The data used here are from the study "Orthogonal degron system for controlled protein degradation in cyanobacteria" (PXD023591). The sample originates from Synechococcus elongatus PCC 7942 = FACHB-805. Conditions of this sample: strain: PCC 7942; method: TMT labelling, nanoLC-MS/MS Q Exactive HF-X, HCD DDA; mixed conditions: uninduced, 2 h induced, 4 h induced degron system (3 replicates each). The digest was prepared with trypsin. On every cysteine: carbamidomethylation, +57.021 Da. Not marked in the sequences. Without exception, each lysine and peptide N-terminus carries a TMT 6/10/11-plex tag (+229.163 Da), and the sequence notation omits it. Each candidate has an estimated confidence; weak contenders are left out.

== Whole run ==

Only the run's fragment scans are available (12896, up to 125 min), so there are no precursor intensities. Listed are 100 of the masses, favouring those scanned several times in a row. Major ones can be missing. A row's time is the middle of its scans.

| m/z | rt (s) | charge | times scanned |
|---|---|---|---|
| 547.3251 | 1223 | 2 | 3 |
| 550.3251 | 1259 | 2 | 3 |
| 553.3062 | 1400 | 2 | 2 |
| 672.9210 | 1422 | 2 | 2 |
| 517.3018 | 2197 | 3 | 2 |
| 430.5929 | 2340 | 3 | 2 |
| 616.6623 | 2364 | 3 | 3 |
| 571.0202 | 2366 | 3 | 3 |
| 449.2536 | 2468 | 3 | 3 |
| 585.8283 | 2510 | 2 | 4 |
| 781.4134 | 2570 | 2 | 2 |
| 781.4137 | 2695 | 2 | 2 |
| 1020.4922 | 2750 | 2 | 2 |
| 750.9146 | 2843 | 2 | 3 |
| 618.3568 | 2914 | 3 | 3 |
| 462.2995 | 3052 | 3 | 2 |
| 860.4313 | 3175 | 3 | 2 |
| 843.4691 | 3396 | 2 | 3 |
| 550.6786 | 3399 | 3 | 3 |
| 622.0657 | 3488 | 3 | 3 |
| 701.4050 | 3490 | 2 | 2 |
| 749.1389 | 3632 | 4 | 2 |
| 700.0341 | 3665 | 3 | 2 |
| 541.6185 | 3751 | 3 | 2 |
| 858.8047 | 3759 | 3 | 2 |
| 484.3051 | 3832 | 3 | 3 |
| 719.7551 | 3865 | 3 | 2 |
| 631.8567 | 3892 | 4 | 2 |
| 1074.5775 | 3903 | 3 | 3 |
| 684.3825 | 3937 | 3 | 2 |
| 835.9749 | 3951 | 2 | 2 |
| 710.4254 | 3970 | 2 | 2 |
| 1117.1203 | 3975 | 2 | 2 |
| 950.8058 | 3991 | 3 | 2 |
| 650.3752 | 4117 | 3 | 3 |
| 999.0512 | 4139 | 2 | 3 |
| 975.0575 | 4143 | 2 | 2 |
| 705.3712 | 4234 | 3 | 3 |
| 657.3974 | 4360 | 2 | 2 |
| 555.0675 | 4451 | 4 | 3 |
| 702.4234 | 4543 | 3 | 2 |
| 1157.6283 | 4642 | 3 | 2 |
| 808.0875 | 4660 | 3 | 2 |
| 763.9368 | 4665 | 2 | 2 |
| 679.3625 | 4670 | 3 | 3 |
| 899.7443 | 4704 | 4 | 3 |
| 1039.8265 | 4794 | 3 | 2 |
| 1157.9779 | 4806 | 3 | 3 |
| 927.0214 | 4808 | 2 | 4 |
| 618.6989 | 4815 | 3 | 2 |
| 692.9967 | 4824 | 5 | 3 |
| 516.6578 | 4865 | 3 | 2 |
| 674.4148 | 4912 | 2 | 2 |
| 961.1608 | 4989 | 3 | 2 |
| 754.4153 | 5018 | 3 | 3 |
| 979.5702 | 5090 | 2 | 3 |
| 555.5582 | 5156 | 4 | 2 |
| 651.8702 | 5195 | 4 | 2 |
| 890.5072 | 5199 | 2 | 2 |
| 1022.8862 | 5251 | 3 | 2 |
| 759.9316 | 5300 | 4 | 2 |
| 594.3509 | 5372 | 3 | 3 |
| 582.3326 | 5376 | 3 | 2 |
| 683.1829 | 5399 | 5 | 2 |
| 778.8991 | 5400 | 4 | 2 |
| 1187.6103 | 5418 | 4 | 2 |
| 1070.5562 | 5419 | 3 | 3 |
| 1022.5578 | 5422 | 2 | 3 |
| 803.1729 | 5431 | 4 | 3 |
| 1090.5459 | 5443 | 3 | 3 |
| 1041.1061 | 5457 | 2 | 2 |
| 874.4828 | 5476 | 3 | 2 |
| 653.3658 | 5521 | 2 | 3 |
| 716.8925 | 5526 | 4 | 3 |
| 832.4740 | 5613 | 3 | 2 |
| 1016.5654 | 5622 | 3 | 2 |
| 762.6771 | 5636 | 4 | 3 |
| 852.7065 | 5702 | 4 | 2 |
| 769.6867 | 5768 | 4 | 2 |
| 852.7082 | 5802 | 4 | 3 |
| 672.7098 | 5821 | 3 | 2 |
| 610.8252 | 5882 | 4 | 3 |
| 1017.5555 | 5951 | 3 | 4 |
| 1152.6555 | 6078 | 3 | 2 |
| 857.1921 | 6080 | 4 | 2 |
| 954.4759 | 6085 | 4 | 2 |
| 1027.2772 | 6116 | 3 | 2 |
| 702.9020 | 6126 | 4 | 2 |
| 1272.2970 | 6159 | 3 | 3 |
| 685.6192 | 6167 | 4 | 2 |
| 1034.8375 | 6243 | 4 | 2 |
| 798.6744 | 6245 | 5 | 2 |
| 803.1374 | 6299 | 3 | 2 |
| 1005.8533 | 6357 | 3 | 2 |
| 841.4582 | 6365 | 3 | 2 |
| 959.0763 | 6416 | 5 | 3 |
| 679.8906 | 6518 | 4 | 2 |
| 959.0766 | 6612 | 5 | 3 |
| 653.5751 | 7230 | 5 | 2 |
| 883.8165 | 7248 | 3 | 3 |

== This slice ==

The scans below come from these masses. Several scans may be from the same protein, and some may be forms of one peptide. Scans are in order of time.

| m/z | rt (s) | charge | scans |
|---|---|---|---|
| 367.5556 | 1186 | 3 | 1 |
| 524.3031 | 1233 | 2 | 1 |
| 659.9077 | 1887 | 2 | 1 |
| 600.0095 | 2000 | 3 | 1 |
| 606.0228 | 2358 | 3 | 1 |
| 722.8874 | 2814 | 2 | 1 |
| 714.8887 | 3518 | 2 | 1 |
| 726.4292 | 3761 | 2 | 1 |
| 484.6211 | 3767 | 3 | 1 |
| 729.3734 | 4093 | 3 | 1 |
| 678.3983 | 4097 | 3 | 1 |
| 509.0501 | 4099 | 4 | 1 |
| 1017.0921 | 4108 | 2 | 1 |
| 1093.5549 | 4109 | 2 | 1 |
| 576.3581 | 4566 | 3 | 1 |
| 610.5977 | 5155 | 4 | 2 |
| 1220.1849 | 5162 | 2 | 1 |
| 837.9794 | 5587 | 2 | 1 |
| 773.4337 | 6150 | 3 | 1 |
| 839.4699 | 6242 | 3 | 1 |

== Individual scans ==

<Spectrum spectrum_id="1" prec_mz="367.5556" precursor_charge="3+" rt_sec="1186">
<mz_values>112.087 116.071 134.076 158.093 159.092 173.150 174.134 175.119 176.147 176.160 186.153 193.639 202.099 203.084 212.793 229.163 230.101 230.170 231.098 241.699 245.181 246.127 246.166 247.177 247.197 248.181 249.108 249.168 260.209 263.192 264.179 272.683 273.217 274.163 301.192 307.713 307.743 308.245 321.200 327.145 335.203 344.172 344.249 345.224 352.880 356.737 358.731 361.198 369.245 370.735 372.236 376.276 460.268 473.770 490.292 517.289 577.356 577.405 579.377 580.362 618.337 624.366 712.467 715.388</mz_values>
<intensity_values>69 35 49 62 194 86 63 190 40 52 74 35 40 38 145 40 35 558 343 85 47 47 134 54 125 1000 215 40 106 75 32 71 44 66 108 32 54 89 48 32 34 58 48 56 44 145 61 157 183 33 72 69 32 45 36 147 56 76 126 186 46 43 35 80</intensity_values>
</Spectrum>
Identified fragments: y1+ (175.119); y2+ (361.198); y3+ (460.268); y4+ (517.289); y5+ (618.337); y6+ (715.388); b1++ (193.639); b4++ (321.200); b5++ (370.735); y1-NH3+ (158.093); y2-NH3+ (344.172); b4-NH3+ (624.366); imm R-NH3 (112.087); imm W (159.092); intact tag (230.170)
Peptide call: RPTGVWR
Estimated probability: 99%
Lower-ranked matches: -
From: Nif11 domain-containing protein (Synpcc7942_2366, Q31KM3)

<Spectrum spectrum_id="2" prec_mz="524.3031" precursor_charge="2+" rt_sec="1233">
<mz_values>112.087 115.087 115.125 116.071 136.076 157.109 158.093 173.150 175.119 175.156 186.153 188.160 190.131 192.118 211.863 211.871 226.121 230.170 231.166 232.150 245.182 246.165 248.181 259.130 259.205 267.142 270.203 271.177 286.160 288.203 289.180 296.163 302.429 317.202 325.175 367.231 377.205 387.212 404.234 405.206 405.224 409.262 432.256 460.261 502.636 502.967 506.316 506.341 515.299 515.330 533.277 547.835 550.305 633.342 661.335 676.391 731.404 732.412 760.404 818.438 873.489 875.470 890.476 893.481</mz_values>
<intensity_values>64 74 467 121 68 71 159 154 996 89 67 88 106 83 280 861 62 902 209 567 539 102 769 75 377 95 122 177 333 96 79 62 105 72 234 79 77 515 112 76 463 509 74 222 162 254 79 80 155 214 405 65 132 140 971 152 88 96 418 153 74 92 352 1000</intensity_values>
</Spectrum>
Identified fragments: y1+ (175.119); y2+ (288.203); y4+ (515.330); y6+ (731.404); b1+ (317.202); b2+ (404.234); b3+ (533.277); b4+ (661.335); b5+ (760.404); b6+ (873.489); y1-H2O+ (157.109); y1-NH3+ (158.093); y2-NH3+ (271.177); a4+ (633.342); a5+ (732.412); p-H2O++ (515.299); imm R-NH3 (112.087); intact tag (230.170)
Peptide call: SSEQVLR
Estimated probability: 99%
Lower-ranked matches: -
From: Nif11 domain-containing protein (Synpcc7942_2366, Q31KM3)

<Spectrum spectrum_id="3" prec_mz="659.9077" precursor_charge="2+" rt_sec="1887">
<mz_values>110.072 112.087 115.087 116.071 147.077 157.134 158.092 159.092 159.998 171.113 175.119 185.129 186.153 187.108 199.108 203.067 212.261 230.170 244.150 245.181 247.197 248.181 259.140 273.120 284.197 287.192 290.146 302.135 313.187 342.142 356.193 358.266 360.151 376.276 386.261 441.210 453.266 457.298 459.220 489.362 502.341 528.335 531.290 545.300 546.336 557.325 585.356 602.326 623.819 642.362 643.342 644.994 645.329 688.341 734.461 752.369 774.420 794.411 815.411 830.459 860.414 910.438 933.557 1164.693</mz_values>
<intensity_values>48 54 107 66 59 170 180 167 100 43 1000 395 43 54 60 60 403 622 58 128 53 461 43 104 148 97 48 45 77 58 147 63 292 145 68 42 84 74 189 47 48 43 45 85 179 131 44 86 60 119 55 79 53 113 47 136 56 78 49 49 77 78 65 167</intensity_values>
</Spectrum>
Identified fragments: y1+ (376.276); y2+ (489.362); y5+ (734.461); y8+ (933.557); b1+ (287.192); b2+ (386.261); b3+ (457.298); b4+ (528.335); b5+ (585.356); b8+ (830.459); a2+ (358.266); intact tag (230.170)
Peptide call: GVAAGSGTLK
Estimated probability: 90%
Lower-ranked matches: -
From: Tryptophan synthase beta chain (trpB, Q31L96)

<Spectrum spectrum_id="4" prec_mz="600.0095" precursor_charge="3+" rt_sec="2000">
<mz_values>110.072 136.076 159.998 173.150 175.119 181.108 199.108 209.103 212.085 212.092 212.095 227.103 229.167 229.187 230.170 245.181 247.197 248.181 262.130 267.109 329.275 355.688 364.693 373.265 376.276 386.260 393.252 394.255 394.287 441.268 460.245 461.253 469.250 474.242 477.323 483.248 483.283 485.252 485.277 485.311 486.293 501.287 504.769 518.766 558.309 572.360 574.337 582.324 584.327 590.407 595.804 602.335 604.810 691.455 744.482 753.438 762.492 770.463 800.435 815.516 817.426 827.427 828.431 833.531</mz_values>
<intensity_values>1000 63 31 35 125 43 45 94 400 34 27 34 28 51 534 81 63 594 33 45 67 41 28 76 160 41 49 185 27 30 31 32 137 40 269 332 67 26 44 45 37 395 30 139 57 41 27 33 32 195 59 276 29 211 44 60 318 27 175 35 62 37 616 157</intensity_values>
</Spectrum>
Identified fragments: y1+ (376.276); y2+ (477.323); y3+ (590.407); y4+ (691.455); y5+ (762.492); y6+ (833.531); b2+ (386.260); b3+ (501.287); b4+ (602.335); b6+ (828.431); b7++ (483.248); b8++ (518.766); b10++ (604.810); y5-H2O+ (744.482); y6-H2O+ (815.516); b4-H2O+ (584.327); b7-H2O++ (474.242); b10-H2O++ (595.804); a4+ (574.337); a6+ (800.435); internal-HA-CO (181.108); internal-TP (199.108); internal-HA (209.103); internal-PE (227.103); internal-EH (267.109); imm H (110.072); intact tag (230.170)
Peptide call: GVDTPEHAATLTK
Estimated probability: 99%
Lower-ranked matches: -
From: Tryptophan synthase beta chain (trpB, Q31L96)

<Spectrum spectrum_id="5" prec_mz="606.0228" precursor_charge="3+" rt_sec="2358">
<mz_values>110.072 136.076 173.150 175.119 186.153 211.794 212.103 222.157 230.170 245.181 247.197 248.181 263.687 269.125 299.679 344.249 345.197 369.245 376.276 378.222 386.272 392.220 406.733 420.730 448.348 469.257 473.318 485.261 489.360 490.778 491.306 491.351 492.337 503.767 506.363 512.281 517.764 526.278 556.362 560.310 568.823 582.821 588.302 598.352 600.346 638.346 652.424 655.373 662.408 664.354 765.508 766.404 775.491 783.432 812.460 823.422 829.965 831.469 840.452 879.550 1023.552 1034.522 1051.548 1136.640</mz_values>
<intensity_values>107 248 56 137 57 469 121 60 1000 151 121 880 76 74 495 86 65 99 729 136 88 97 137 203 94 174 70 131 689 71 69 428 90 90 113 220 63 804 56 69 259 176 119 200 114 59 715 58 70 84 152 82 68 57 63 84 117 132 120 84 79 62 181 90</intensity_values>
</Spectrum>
Identified fragments: y1+ (376.276); y2+ (489.360); y2++ (245.181); y3+ (652.424); y4+ (765.508); y5+ (879.550); b1+ (386.272); b3+ (598.352); b3++ (299.679); b4+ (655.373); b5+ (783.432); b5++ (392.220); b6+ (840.452); b6++ (420.730); b7++ (469.257); b8+ (1051.548); b8++ (526.278); b9++ (582.821); b10++ (664.354); b4-NH3+ (638.346); b5-NH3+ (766.404); b6-NH3+ (823.422); b8-NH3+ (1034.522); b8-NH3++ (517.764); a6+ (812.460); a8+ (1023.552); p-NH3+++ (600.346); internal-PN (212.103); internal-GPN (269.125); imm Y (136.076); intact tag (230.170)
Peptide call: RPDGQGPNIYLK
Estimated probability: 99%
Lower-ranked matches: -
From: Tryptophan synthase beta chain (trpB, Q31L96)

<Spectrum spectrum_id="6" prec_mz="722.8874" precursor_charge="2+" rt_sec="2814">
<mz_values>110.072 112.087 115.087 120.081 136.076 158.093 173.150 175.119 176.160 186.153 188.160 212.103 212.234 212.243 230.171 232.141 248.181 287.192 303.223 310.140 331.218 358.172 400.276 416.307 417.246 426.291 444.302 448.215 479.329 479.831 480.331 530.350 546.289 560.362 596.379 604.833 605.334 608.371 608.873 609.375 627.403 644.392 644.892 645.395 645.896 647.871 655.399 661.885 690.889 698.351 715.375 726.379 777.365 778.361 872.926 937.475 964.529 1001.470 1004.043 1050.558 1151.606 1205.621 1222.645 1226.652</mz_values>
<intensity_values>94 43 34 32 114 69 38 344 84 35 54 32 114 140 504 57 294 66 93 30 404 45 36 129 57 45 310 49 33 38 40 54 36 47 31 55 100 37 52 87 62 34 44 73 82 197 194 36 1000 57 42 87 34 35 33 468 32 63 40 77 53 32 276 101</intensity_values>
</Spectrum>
Identified fragments: y1+ (175.119); y3+ (417.246); y4+ (546.289); y8+ (1001.470); b1+ (331.218); b2+ (444.302); b4+ (655.399); y1-NH3+ (158.093); y6-CH4SO+ (726.379); y8-CH4SO+ (937.475); y9-CH4SO+ (1050.558); b2-H2O+ (426.291); b7-CH4SO+ (964.529); a1+ (303.223); a2+ (416.307); a4+ (627.403); p-CH4SO++ (690.889); imm R-NH3 (112.087); intact tag (230.171)
Peptide call: TIPNPM(ox)ELER
Estimated probability: 99%
Lower-ranked matches: -
From: Nif11 domain-containing protein (Synpcc7942_2366, Q31KM3)

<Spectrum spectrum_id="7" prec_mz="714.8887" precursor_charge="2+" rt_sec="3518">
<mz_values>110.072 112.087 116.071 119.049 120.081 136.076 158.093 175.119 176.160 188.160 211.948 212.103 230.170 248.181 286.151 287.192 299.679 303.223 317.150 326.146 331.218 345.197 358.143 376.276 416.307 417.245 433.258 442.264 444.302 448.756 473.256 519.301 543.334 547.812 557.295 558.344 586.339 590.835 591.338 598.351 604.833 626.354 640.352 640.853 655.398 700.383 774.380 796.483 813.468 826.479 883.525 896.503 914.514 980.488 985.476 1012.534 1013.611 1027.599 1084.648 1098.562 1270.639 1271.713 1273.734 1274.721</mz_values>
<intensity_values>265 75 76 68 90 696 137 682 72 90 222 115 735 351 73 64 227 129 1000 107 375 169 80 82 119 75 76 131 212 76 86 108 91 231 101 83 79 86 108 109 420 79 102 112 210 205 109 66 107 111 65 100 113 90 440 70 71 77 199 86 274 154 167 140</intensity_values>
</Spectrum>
Compared with scan 6, this peptide measures about 16.00 Da lighter. Shared peaks include scan 6's b1+, b2+, b4+, y1+ and y3+. Shifted by that mass: scan 6's y8+ to 985.476.
Identified fragments: y1+ (175.119); y3+ (417.245); y6+ (774.380); y8+ (985.476); y9+ (1098.562); b1+ (331.218); b2+ (444.302); b4+ (655.398); b7+ (1012.534); y1-NH3+ (158.093); y2-H2O+ (286.151); a1+ (303.223); a2+ (416.307); internal-PME (358.143); imm R-NH3 (112.087); intact tag (230.170)
Peptide call: TIPNPMELER
Estimated probability: 99%
Lower-ranked matches: -
From: Nif11 domain-containing protein (Synpcc7942_2366, Q31KM3)
Looks chimeric with: DAGLNLTLVQR (2+, m/z 714.92): b3+ (473.256); b4+ (586.339); b5+ (700.383); b6+ (813.468); b7+ (914.514); y9+ (1013.611); b8+ (1027.599); y10+ (1084.648)

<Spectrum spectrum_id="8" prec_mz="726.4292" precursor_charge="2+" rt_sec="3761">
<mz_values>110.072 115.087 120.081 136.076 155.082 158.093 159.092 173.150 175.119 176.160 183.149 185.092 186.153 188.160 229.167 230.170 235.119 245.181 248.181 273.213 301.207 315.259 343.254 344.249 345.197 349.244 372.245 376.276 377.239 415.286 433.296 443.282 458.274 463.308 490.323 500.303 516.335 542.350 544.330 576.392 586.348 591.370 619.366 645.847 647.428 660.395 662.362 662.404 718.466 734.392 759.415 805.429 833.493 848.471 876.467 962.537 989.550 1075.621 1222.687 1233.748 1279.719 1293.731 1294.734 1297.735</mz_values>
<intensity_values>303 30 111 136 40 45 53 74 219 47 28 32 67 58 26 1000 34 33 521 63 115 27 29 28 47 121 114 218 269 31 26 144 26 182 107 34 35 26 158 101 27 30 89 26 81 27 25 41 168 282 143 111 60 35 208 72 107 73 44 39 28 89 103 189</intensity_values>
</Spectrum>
Identified fragments: y1+ (376.276); y2+ (463.308); y3+ (576.392); y4+ (647.428); y5+ (718.466); y6+ (833.493); y7+ (962.537); y8+ (1075.621); b1+ (377.239); b2+ (490.323); b3+ (619.366); b4+ (734.392); b5+ (805.429); b6+ (876.467); b7+ (989.550); a1+ (349.244); a3+ (591.370); a6+ (848.471); imm F (120.081); intact tag (230.170)
Peptide call: FLEDAAISK
Estimated probability: 99%
Lower-ranked matches: -
From: Nif11 domain-containing protein (Synpcc7942_2366, Q31KM3)

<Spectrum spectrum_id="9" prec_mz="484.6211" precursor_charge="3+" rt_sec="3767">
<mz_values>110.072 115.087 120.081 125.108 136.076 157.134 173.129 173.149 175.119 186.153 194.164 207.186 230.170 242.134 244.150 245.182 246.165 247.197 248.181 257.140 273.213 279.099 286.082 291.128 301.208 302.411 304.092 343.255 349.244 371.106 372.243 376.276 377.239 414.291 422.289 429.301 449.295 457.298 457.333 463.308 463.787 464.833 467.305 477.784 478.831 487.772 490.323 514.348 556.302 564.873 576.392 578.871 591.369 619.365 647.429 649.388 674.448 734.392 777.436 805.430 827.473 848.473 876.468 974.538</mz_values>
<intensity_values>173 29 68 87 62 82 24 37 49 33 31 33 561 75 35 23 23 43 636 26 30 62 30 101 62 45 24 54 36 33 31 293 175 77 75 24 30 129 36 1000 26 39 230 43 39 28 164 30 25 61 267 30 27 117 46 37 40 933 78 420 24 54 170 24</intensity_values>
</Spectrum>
Same neutral mass as scan 8, at another charge and at about the same time. Recurring here: that scan's b3+, b4+, b5+, b6+, y1+, y2+, y3+ and y4+.
Identified fragments: y1+ (376.276); y2+ (463.308); y3+ (576.392); y4+ (647.429); b1+ (377.239); b2+ (490.323); b3+ (619.365); b4+ (734.392); b5+ (805.430); b6+ (876.468); a1+ (349.244); a3+ (591.369); a5+ (777.436); a6+ (848.473); imm F (120.081); intact tag (230.170)
Peptide call: FLEDAAISK
Estimated probability: 99%
Lower-ranked matches: -
From: Nif11 domain-containing protein (Synpcc7942_2366, Q31KM3)

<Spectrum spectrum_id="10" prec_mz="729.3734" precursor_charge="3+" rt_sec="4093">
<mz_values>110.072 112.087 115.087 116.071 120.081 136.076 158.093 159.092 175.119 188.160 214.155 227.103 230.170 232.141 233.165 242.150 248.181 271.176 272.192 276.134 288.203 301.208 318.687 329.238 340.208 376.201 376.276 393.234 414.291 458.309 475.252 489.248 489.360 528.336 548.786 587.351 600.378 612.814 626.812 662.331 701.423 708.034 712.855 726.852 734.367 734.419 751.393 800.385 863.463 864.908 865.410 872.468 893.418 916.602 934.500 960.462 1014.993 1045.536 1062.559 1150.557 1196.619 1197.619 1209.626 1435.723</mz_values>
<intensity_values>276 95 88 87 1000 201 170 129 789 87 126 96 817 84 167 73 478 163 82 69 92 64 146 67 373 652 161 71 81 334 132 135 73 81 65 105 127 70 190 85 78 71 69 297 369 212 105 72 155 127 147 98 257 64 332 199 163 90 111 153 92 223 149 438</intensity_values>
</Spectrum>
Identified fragments: y1+ (175.119); y2+ (288.203); y4+ (458.309); y5+ (587.351); y6+ (734.419); y7+ (863.463); y8+ (934.500); y9+ (1062.559); y10+ (1209.626); y12+ (1435.723); b1+ (393.234); b3++ (318.687); b4+ (751.393); b4++ (376.201); b6++ (489.248); b8++ (626.812); b9++ (662.331); b10++ (726.852); b11++ (800.385); b12++ (864.908); b13++ (893.418); y1-NH3+ (158.093); y2-NH3+ (271.176); y9-NH3+ (1045.536); b4-NH3+ (734.367); b6-NH3+ (960.462); internal-PE (227.103); internal-FQ (276.134); imm R-NH3 (112.087); imm F (120.081); imm Y (136.076); intact tag (230.170); b12++ isotope (865.410)
Peptide call: YSRDPEFQAEFEGLLR
Estimated probability: 99%
Lower-ranked matches: -
From: Tryptophan synthase beta chain (trpB, Q31L96)

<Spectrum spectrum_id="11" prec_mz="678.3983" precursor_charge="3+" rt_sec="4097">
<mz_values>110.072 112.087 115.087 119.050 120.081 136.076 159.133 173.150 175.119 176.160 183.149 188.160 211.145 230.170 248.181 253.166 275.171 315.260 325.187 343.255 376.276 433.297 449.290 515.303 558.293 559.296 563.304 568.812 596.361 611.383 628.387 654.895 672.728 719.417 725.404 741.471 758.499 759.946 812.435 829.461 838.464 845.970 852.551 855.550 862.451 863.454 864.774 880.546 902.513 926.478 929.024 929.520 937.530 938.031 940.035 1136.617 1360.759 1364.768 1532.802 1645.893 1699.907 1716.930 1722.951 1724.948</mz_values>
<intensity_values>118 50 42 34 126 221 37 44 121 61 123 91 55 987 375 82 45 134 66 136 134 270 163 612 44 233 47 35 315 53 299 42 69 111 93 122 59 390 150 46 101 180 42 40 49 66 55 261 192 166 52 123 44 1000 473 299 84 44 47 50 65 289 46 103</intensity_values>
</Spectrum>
Identified fragments: y1+ (376.276); y2+ (433.297); y3+ (596.361); y4+ (725.404); y5+ (812.435); y6+ (926.478); y8+ (1136.617); y8++ (568.812); y11++ (759.946); y13++ (845.970); b1+ (343.255); b3+ (515.303); b4+ (628.387); b5+ (741.471); b6++ (449.290); b9++ (611.383); b10++ (654.895); b11++ (719.417); b13++ (829.461); b6-NH3+ (880.546); a1+ (315.260); p-NH3+++ (672.728); internal-PL-CO (183.149); internal-PL (211.145); internal-PLN (325.187); imm R-NH3 (112.087); imm Y (136.076); intact tag (230.170)
Peptide call: LGDILRPLNSEYGK
Estimated probability: 99%
Lower-ranked matches: -
From: Photosystem II reaction center protein H (psbH, Q31RR2)

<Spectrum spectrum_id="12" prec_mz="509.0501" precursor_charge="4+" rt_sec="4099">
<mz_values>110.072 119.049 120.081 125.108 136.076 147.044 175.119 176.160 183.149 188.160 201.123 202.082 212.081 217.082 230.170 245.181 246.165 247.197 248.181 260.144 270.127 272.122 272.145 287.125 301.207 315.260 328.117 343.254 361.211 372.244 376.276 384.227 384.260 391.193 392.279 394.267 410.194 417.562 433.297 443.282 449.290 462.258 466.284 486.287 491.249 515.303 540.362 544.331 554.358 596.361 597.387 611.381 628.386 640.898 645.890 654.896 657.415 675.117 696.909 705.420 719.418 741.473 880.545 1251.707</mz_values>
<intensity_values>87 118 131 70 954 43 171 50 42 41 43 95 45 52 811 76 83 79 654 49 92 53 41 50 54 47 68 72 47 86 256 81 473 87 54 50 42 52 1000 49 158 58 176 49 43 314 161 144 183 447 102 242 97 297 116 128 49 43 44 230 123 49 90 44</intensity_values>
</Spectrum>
The same neutral mass as scan 11, in a different charge state and at about the same time. The peaks in common include scan 11's b5+, b6++, b9++, b10++, b11++, y1+, y2+ and y3+.
Identified fragments: y1+ (376.276); y2+ (433.297); y3+ (596.361); b1+ (343.254); b3+ (515.303); b4+ (628.386); b5+ (741.473); b6++ (449.290); b8++ (554.358); b9++ (611.381); b10++ (654.896); b11++ (719.418); b6-NH3+ (880.545); b10-H2O++ (645.890); a1+ (315.260); internal-NS (202.082); internal-SE (217.082); imm Y (136.076); intact tag (230.170)
Peptide call: LGDILRPLNSEYGK
Estimated probability: 99%
Lower-ranked matches: -
From: Photosystem II reaction center protein H (psbH, Q31RR2)

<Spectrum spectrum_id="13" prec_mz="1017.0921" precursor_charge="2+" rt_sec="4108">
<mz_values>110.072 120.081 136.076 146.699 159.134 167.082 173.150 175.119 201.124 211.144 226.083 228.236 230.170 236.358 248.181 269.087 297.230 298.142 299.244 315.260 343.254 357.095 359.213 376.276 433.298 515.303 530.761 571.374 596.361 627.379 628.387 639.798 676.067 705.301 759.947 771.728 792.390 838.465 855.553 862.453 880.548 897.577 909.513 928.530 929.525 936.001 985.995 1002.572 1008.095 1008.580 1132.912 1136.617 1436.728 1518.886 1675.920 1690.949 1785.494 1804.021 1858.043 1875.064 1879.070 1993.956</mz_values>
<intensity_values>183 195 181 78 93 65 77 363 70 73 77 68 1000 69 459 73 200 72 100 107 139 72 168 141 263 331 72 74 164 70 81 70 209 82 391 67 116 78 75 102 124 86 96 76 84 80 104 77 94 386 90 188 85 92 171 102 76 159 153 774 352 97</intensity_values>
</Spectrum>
The same neutral mass as scan 12, at another charge and at about the same time. Recurring here: that scan's b1+, b3+, b4+, y1+, y2+ and y3+.
Identified fragments: y1+ (376.276); y2+ (433.298); y3+ (596.361); y8+ (1136.617); y11+ (1518.886); y11++ (759.947); y13+ (1690.949); b1+ (343.254); b3+ (515.303); b4+ (628.387); b6+ (897.577); b6-NH3+ (880.548); a1+ (315.260); p-H2O++ (1008.095); p-NH3++ (1008.580); imm Y (136.076); intact tag (230.170)
Peptide call: LGDILRPLNSEYGK
Estimated probability: 99%
Lower-ranked matches: -
From: Photosystem II reaction center protein H (psbH, Q31RR2)

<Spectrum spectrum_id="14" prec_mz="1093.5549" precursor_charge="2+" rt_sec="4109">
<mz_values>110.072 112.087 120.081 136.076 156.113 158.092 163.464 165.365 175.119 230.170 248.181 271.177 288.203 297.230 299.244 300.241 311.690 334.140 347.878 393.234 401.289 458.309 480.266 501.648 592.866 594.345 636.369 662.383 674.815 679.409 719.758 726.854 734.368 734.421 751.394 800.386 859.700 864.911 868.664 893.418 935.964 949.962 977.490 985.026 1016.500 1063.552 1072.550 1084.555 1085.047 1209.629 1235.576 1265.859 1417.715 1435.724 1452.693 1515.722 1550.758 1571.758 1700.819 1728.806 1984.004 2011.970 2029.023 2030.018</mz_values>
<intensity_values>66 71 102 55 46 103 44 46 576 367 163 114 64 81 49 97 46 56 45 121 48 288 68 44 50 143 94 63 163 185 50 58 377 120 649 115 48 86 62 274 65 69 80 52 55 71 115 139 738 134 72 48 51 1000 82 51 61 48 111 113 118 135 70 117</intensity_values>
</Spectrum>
The same neutral mass as scan 10, in a different charge state and at about the same time. The peaks in common include that scan's b12++, b13++, y1+, y2+, y4+, y6+, y10+ and y12+.
Identified fragments: y1+ (175.119); y2+ (288.203); y3+ (401.289); y4+ (458.309); y6+ (734.421); y10+ (1209.629); y12+ (1435.724); y13+ (1550.758); b1+ (393.234); b2+ (480.266); b3+ (636.369); b4+ (751.394); b6+ (977.490); b10+ (1452.693); b10++ (726.854); b11++ (800.386); b12+ (1728.806); b12++ (864.911); b13++ (893.418); b14++ (949.962); y1-NH3+ (158.092); y2-NH3+ (271.177); y12-H2O+ (1417.715); b4-NH3+ (734.368); a12+ (1700.819); p-H2O++ (1084.555); p-NH3++ (1085.047); internal-FEG (334.140); imm R-NH3 (112.087); imm F (120.081); imm Y (136.076); intact tag (230.170)
Peptide call: YSRDPEFQAEFEGLLR
Estimated probability: 99%
Lower-ranked matches: -
From: Tryptophan synthase beta chain (trpB, Q31L96)

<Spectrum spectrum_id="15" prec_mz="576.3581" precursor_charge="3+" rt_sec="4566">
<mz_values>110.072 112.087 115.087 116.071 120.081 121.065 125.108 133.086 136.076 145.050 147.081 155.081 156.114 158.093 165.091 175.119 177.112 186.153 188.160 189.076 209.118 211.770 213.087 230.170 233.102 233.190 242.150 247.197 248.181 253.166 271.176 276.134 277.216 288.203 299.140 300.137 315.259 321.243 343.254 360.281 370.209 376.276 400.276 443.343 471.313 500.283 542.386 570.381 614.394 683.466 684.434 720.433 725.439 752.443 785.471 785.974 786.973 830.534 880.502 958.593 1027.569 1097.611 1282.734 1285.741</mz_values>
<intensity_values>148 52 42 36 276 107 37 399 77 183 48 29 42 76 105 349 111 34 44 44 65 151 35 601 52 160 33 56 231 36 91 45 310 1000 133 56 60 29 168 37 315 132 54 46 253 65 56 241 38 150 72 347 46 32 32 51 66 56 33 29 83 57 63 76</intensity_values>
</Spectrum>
Identified fragments: y1+ (175.119); y2+ (288.203); y4+ (500.283); b1+ (343.254); b2+ (471.313); b3+ (570.381); b4+ (683.466); b5+ (830.534); b6+ (958.593); b8++ (614.394); b10++ (720.433); y1-NH3+ (158.093); y2-NH3+ (271.176); y6-NH3+ (752.443); y7-NH3+ (880.502); y8-NH3+ (1027.569); a1+ (315.259); a3+ (542.386); internal-PD (213.087); internal-QL (242.150); internal-FQ (276.134); imm R-NH3 (112.087); imm F (120.081); intact tag (230.170)
Peptide call: LQVIFQLRPDLR
Estimated probability: 99%
Lower-ranked matches: -
From: Oligopeptide-binding protein of oligopeptide ABC transporter (Synpcc7942_1169, Q31P20)

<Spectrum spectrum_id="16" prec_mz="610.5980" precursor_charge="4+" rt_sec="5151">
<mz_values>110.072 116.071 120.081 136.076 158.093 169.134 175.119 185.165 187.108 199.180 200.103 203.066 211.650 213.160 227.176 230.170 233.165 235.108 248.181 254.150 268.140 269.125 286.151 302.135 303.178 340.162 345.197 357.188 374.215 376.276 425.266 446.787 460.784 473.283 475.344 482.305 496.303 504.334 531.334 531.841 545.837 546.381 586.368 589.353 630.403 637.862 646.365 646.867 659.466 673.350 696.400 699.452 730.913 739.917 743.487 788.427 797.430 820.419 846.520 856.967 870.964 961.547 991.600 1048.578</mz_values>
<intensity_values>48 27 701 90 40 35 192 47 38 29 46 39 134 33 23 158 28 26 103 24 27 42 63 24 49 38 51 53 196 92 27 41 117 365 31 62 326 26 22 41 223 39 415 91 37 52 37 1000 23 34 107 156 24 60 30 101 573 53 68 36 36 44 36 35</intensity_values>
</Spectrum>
Identified fragments: y1+ (175.119); y2+ (303.178); y3+ (374.215); y4+ (473.283); y5+ (586.368); y6+ (699.452); y7+ (846.520); y8+ (961.547); y9+ (1048.578); b1+ (345.197); b3++ (425.266); b4++ (460.784); b5+ (991.600); b5++ (496.303); b6++ (545.837); b7++ (589.353); b8++ (646.867); b9++ (696.400); b10++ (739.917); b11++ (797.430); b12++ (870.964); y1-NH3+ (158.093); y2-NH3+ (286.151); y3-NH3+ (357.188); b8-H2O++ (637.862); b10-H2O++ (730.913); b11-H2O++ (788.427); internal-LV-CO (185.165); internal-VS (187.108); internal-LL-CO (199.180); internal-AQ (200.103); internal-SD (203.066); internal-LV (213.160); internal-LL (227.176); internal-VSD (302.135); imm F (120.081); intact tag (230.170)
Peptide call: DKFAAVSDVSDFLLVAQR
Estimated probability: 99%
Lower-ranked matches: -
From: Nif11 domain-containing protein (Synpcc7942_2366, Q31KM3)

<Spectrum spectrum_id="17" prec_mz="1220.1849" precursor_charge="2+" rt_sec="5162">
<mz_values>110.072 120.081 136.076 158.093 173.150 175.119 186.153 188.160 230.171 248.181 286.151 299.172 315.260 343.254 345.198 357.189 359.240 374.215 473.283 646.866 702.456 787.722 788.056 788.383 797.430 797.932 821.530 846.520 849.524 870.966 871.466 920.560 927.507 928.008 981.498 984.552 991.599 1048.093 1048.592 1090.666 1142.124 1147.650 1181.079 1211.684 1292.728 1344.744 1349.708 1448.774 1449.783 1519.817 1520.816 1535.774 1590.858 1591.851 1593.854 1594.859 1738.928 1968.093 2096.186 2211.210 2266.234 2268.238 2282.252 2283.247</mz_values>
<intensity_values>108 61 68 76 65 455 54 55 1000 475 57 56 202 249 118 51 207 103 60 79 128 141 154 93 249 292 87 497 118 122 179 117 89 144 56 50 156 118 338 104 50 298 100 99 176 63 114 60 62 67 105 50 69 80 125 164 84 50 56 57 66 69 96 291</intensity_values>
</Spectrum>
The same neutral mass as scan 16, in a different charge state and at about the same time. The peaks in common include that scan's b1+, b5+, b11++, b12++, y1+, y3+, y4+ and y7+.
Identified fragments: y1+ (175.119); y3+ (374.215); y4+ (473.283); y7+ (846.520); y10+ (1147.650); y12+ (1349.708); y13+ (1448.774); y14+ (1519.817); y15+ (1590.858); y17++ (1048.093); b1+ (345.198); b2+ (702.456); b3+ (849.524); b4+ (920.560); b5+ (991.599); b6+ (1090.666); b8+ (1292.728); b11+ (1593.854); b11++ (797.430); b12++ (870.966); b13++ (927.507); y1-NH3+ (158.093); y2-NH3+ (286.151); y3-NH3+ (357.189); a3+ (821.530); p-NH3++ (1211.684); internal-VAQ (299.172); imm F (120.081); intact tag (230.171); b11++ isotope (797.932); b12++ isotope (871.466); b13++ isotope (928.008); y13+ isotope (1449.783); y14+ isotope (1520.816); y15+ isotope (1591.851); b11+ isotope (1594.859)
Peptide call: DKFAAVSDVSDFLLVAQR
Estimated probability: 99%
Lower-ranked matches: -
From: Nif11 domain-containing protein (Synpcc7942_2366, Q31KM3)

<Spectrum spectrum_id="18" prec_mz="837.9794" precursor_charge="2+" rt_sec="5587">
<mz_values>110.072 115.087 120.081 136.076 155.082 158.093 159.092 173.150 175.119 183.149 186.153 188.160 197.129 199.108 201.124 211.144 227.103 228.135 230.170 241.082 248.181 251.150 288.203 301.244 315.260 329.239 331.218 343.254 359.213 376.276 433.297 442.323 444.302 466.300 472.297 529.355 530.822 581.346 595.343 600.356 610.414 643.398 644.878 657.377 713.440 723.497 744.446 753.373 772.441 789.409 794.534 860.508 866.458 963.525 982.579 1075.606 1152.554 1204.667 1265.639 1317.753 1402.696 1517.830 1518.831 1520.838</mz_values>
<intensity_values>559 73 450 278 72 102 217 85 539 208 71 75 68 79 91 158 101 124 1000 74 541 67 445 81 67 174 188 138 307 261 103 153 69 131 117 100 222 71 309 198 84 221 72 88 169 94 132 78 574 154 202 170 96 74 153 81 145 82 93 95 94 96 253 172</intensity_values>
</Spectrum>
Identified fragments: y1+ (175.119); y9+ (1075.606); b1+ (359.213); b2+ (472.297); b3+ (600.356); b4+ (713.440); b5+ (860.508); y1-NH3+ (158.093); a1+ (331.218); a2+ (444.302); imm F (120.081); imm W (159.092); intact tag (230.170)
Peptide call: ELQLFWQAIAAR
Estimated probability: 99%
Lower-ranked matches: -
From: Lycopene beta cyclase (crtL, Q55276)
Looks chimeric with: VLSNEPLVQEGGIGVVQHLTFDISEGDLR (4+, m/z 838.45): y2+ (288.203); b2+ (442.323); b3+ (529.355); b4+ (643.398); b5+ (772.441); y7+ (789.409); b7+ (982.579); y10+ (1152.554); y11+ (1265.639); y12+ (1402.696)

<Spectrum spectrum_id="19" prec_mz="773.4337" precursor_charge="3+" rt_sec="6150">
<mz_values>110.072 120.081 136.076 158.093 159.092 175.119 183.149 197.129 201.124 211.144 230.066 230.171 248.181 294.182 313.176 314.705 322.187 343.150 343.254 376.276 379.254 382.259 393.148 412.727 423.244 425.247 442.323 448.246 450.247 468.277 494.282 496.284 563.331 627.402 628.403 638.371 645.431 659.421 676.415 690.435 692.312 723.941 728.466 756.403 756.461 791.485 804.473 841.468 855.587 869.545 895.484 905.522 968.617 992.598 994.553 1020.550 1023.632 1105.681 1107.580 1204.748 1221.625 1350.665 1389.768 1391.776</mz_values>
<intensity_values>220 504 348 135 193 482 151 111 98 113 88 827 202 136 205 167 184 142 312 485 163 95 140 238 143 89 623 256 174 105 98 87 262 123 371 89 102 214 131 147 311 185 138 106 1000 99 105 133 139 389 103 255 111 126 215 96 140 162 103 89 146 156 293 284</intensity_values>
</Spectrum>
Identified fragments: y1+ (175.119); y2+ (322.187); y3+ (450.247); y4+ (563.331); y5+ (676.415); y6+ (804.473); y7+ (905.522); y8+ (1020.550); y9+ (1107.580); y10+ (1221.625); y11+ (1350.665); b1+ (343.254); b2+ (442.323); b3+ (628.403); b4+ (756.461); b5+ (869.545); b6+ (968.617); y1-NH3+ (158.093); a4+ (728.466); imm F (120.081); imm W (159.092); intact tag (230.171)
Peptide call: LVWQIVENSDTQLLQFR
Estimated probability: 99%
Lower-ranked matches: -
From: Oligopeptide-binding protein of oligopeptide ABC transporter (Synpcc7942_1169, Q31P20)

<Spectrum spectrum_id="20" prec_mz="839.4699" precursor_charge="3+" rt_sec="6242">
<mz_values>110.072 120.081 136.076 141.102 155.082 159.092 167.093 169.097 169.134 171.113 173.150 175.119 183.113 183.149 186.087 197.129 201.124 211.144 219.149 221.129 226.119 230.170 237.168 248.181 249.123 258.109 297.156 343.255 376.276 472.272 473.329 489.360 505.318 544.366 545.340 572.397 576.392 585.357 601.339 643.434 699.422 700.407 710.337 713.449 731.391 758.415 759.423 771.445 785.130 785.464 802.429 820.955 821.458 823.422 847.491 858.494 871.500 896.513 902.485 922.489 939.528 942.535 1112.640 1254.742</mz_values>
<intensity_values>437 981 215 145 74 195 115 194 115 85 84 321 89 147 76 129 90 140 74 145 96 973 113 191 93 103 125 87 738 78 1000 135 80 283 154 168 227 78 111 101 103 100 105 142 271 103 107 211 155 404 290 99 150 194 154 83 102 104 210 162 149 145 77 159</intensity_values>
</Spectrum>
Identified fragments: y1+ (175.119); y7+ (758.415); y8+ (871.500); y9+ (942.535); y11+ (1112.640); b4+ (710.337); b5+ (823.422); b6+ (922.489); b5-CH4SO+ (759.423); b6-CH4SO+ (858.494); imm F (120.081); intact tag (230.170)
Peptide call: M(ox)FDALVIGSGPAGLAIAAELAQR
Estimated probability: 90%
Lower-ranked matches: -
From: Lycopene beta cyclase (crtL, Q55276)
Looks chimeric with: ELEVAMLAGEVDFAVHSLK (3+, m/z 839.47): y1+ (376.276); y2+ (489.360); y3+ (576.392); b3+ (601.339); b4+ (700.407); y4+ (713.449); b5+ (771.445); b6+ (902.485)

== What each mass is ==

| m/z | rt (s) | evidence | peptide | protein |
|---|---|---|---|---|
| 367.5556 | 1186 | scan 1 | RPTGVWR | Nif11 domain-containing protein (Q31KM3) |
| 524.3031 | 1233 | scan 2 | SSEQVLR | Nif11 domain-containing protein (Q31KM3) |
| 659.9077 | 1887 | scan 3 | GVAAGSGTLK | trpB |
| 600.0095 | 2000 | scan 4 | GVDTPEHAATLTK | trpB |
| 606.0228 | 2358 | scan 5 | RPDGQGPNIYLK | trpB |
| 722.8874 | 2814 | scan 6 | TIPNPM(ox)ELER | Nif11 domain-containing protein (Q31KM3) |
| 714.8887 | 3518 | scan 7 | TIPNPMELER | Nif11 domain-containing protein (Q31KM3) |
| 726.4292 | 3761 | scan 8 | FLEDAAISK | Nif11 domain-containing protein (Q31KM3) |
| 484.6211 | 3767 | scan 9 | FLEDAAISK | Nif11 domain-containing protein (Q31KM3) |
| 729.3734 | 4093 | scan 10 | YSRDPEFQAEFEGLLR | trpB |
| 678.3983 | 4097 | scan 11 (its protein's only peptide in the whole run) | LGDILRPLNSEYGK | psbH (rests on one peptide) |
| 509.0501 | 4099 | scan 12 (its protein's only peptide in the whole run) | LGDILRPLNSEYGK | psbH (rests on one peptide) |
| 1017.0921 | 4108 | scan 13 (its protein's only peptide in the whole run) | LGDILRPLNSEYGK | psbH (rests on one peptide) |
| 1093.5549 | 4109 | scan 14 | YSRDPEFQAEFEGLLR | trpB |
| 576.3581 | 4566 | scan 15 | LQVIFQLRPDLR | Oligopeptide-binding protein of oligopeptide ABC transporter (Q31P20) |
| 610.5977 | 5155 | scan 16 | DKFAAVSDVSDFLLVAQR | Nif11 domain-containing protein (Q31KM3) |
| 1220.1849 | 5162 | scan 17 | DKFAAVSDVSDFLLVAQR | Nif11 domain-containing protein (Q31KM3) |
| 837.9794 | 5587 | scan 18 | ELQLFWQAIAAR | crtL |
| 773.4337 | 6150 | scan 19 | LVWQIVENSDTQLLQFR | Oligopeptide-binding protein of oligopeptide ABC transporter (Q31P20) |
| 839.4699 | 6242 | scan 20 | M(ox)FDALVIGSGPAGLAIAAELAQR | crtL |

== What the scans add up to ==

- Scans 1, 2, 6, 7, 8, 9, 16 and 17: 5 peptides of Nif11 domain-containing protein (Synpcc7942_2366, Q31KM3). These scans cover residues 2-17, 21-38, 63-69 and 73-82 of its 92 residues.
- Scans 3, 4, 5, 10 and 14: 4 peptides of Tryptophan synthase beta chain (trpB, Q31L96). These scans cover residues 57-72, 93-104, 186-195 and 289-301 of its 420 residues.
- Scans 15 and 19: 2 peptides of Oligopeptide-binding protein of oligopeptide ABC transporter (Synpcc7942_1169, Q31P20). These scans cover residues 93-104 and 248-264 of its 587 residues.
- Scans 18 and 20: 2 peptides of Lycopene beta cyclase (crtL, Q55276). These scans cover residues 1-23 and 400-411 of its 411 residues.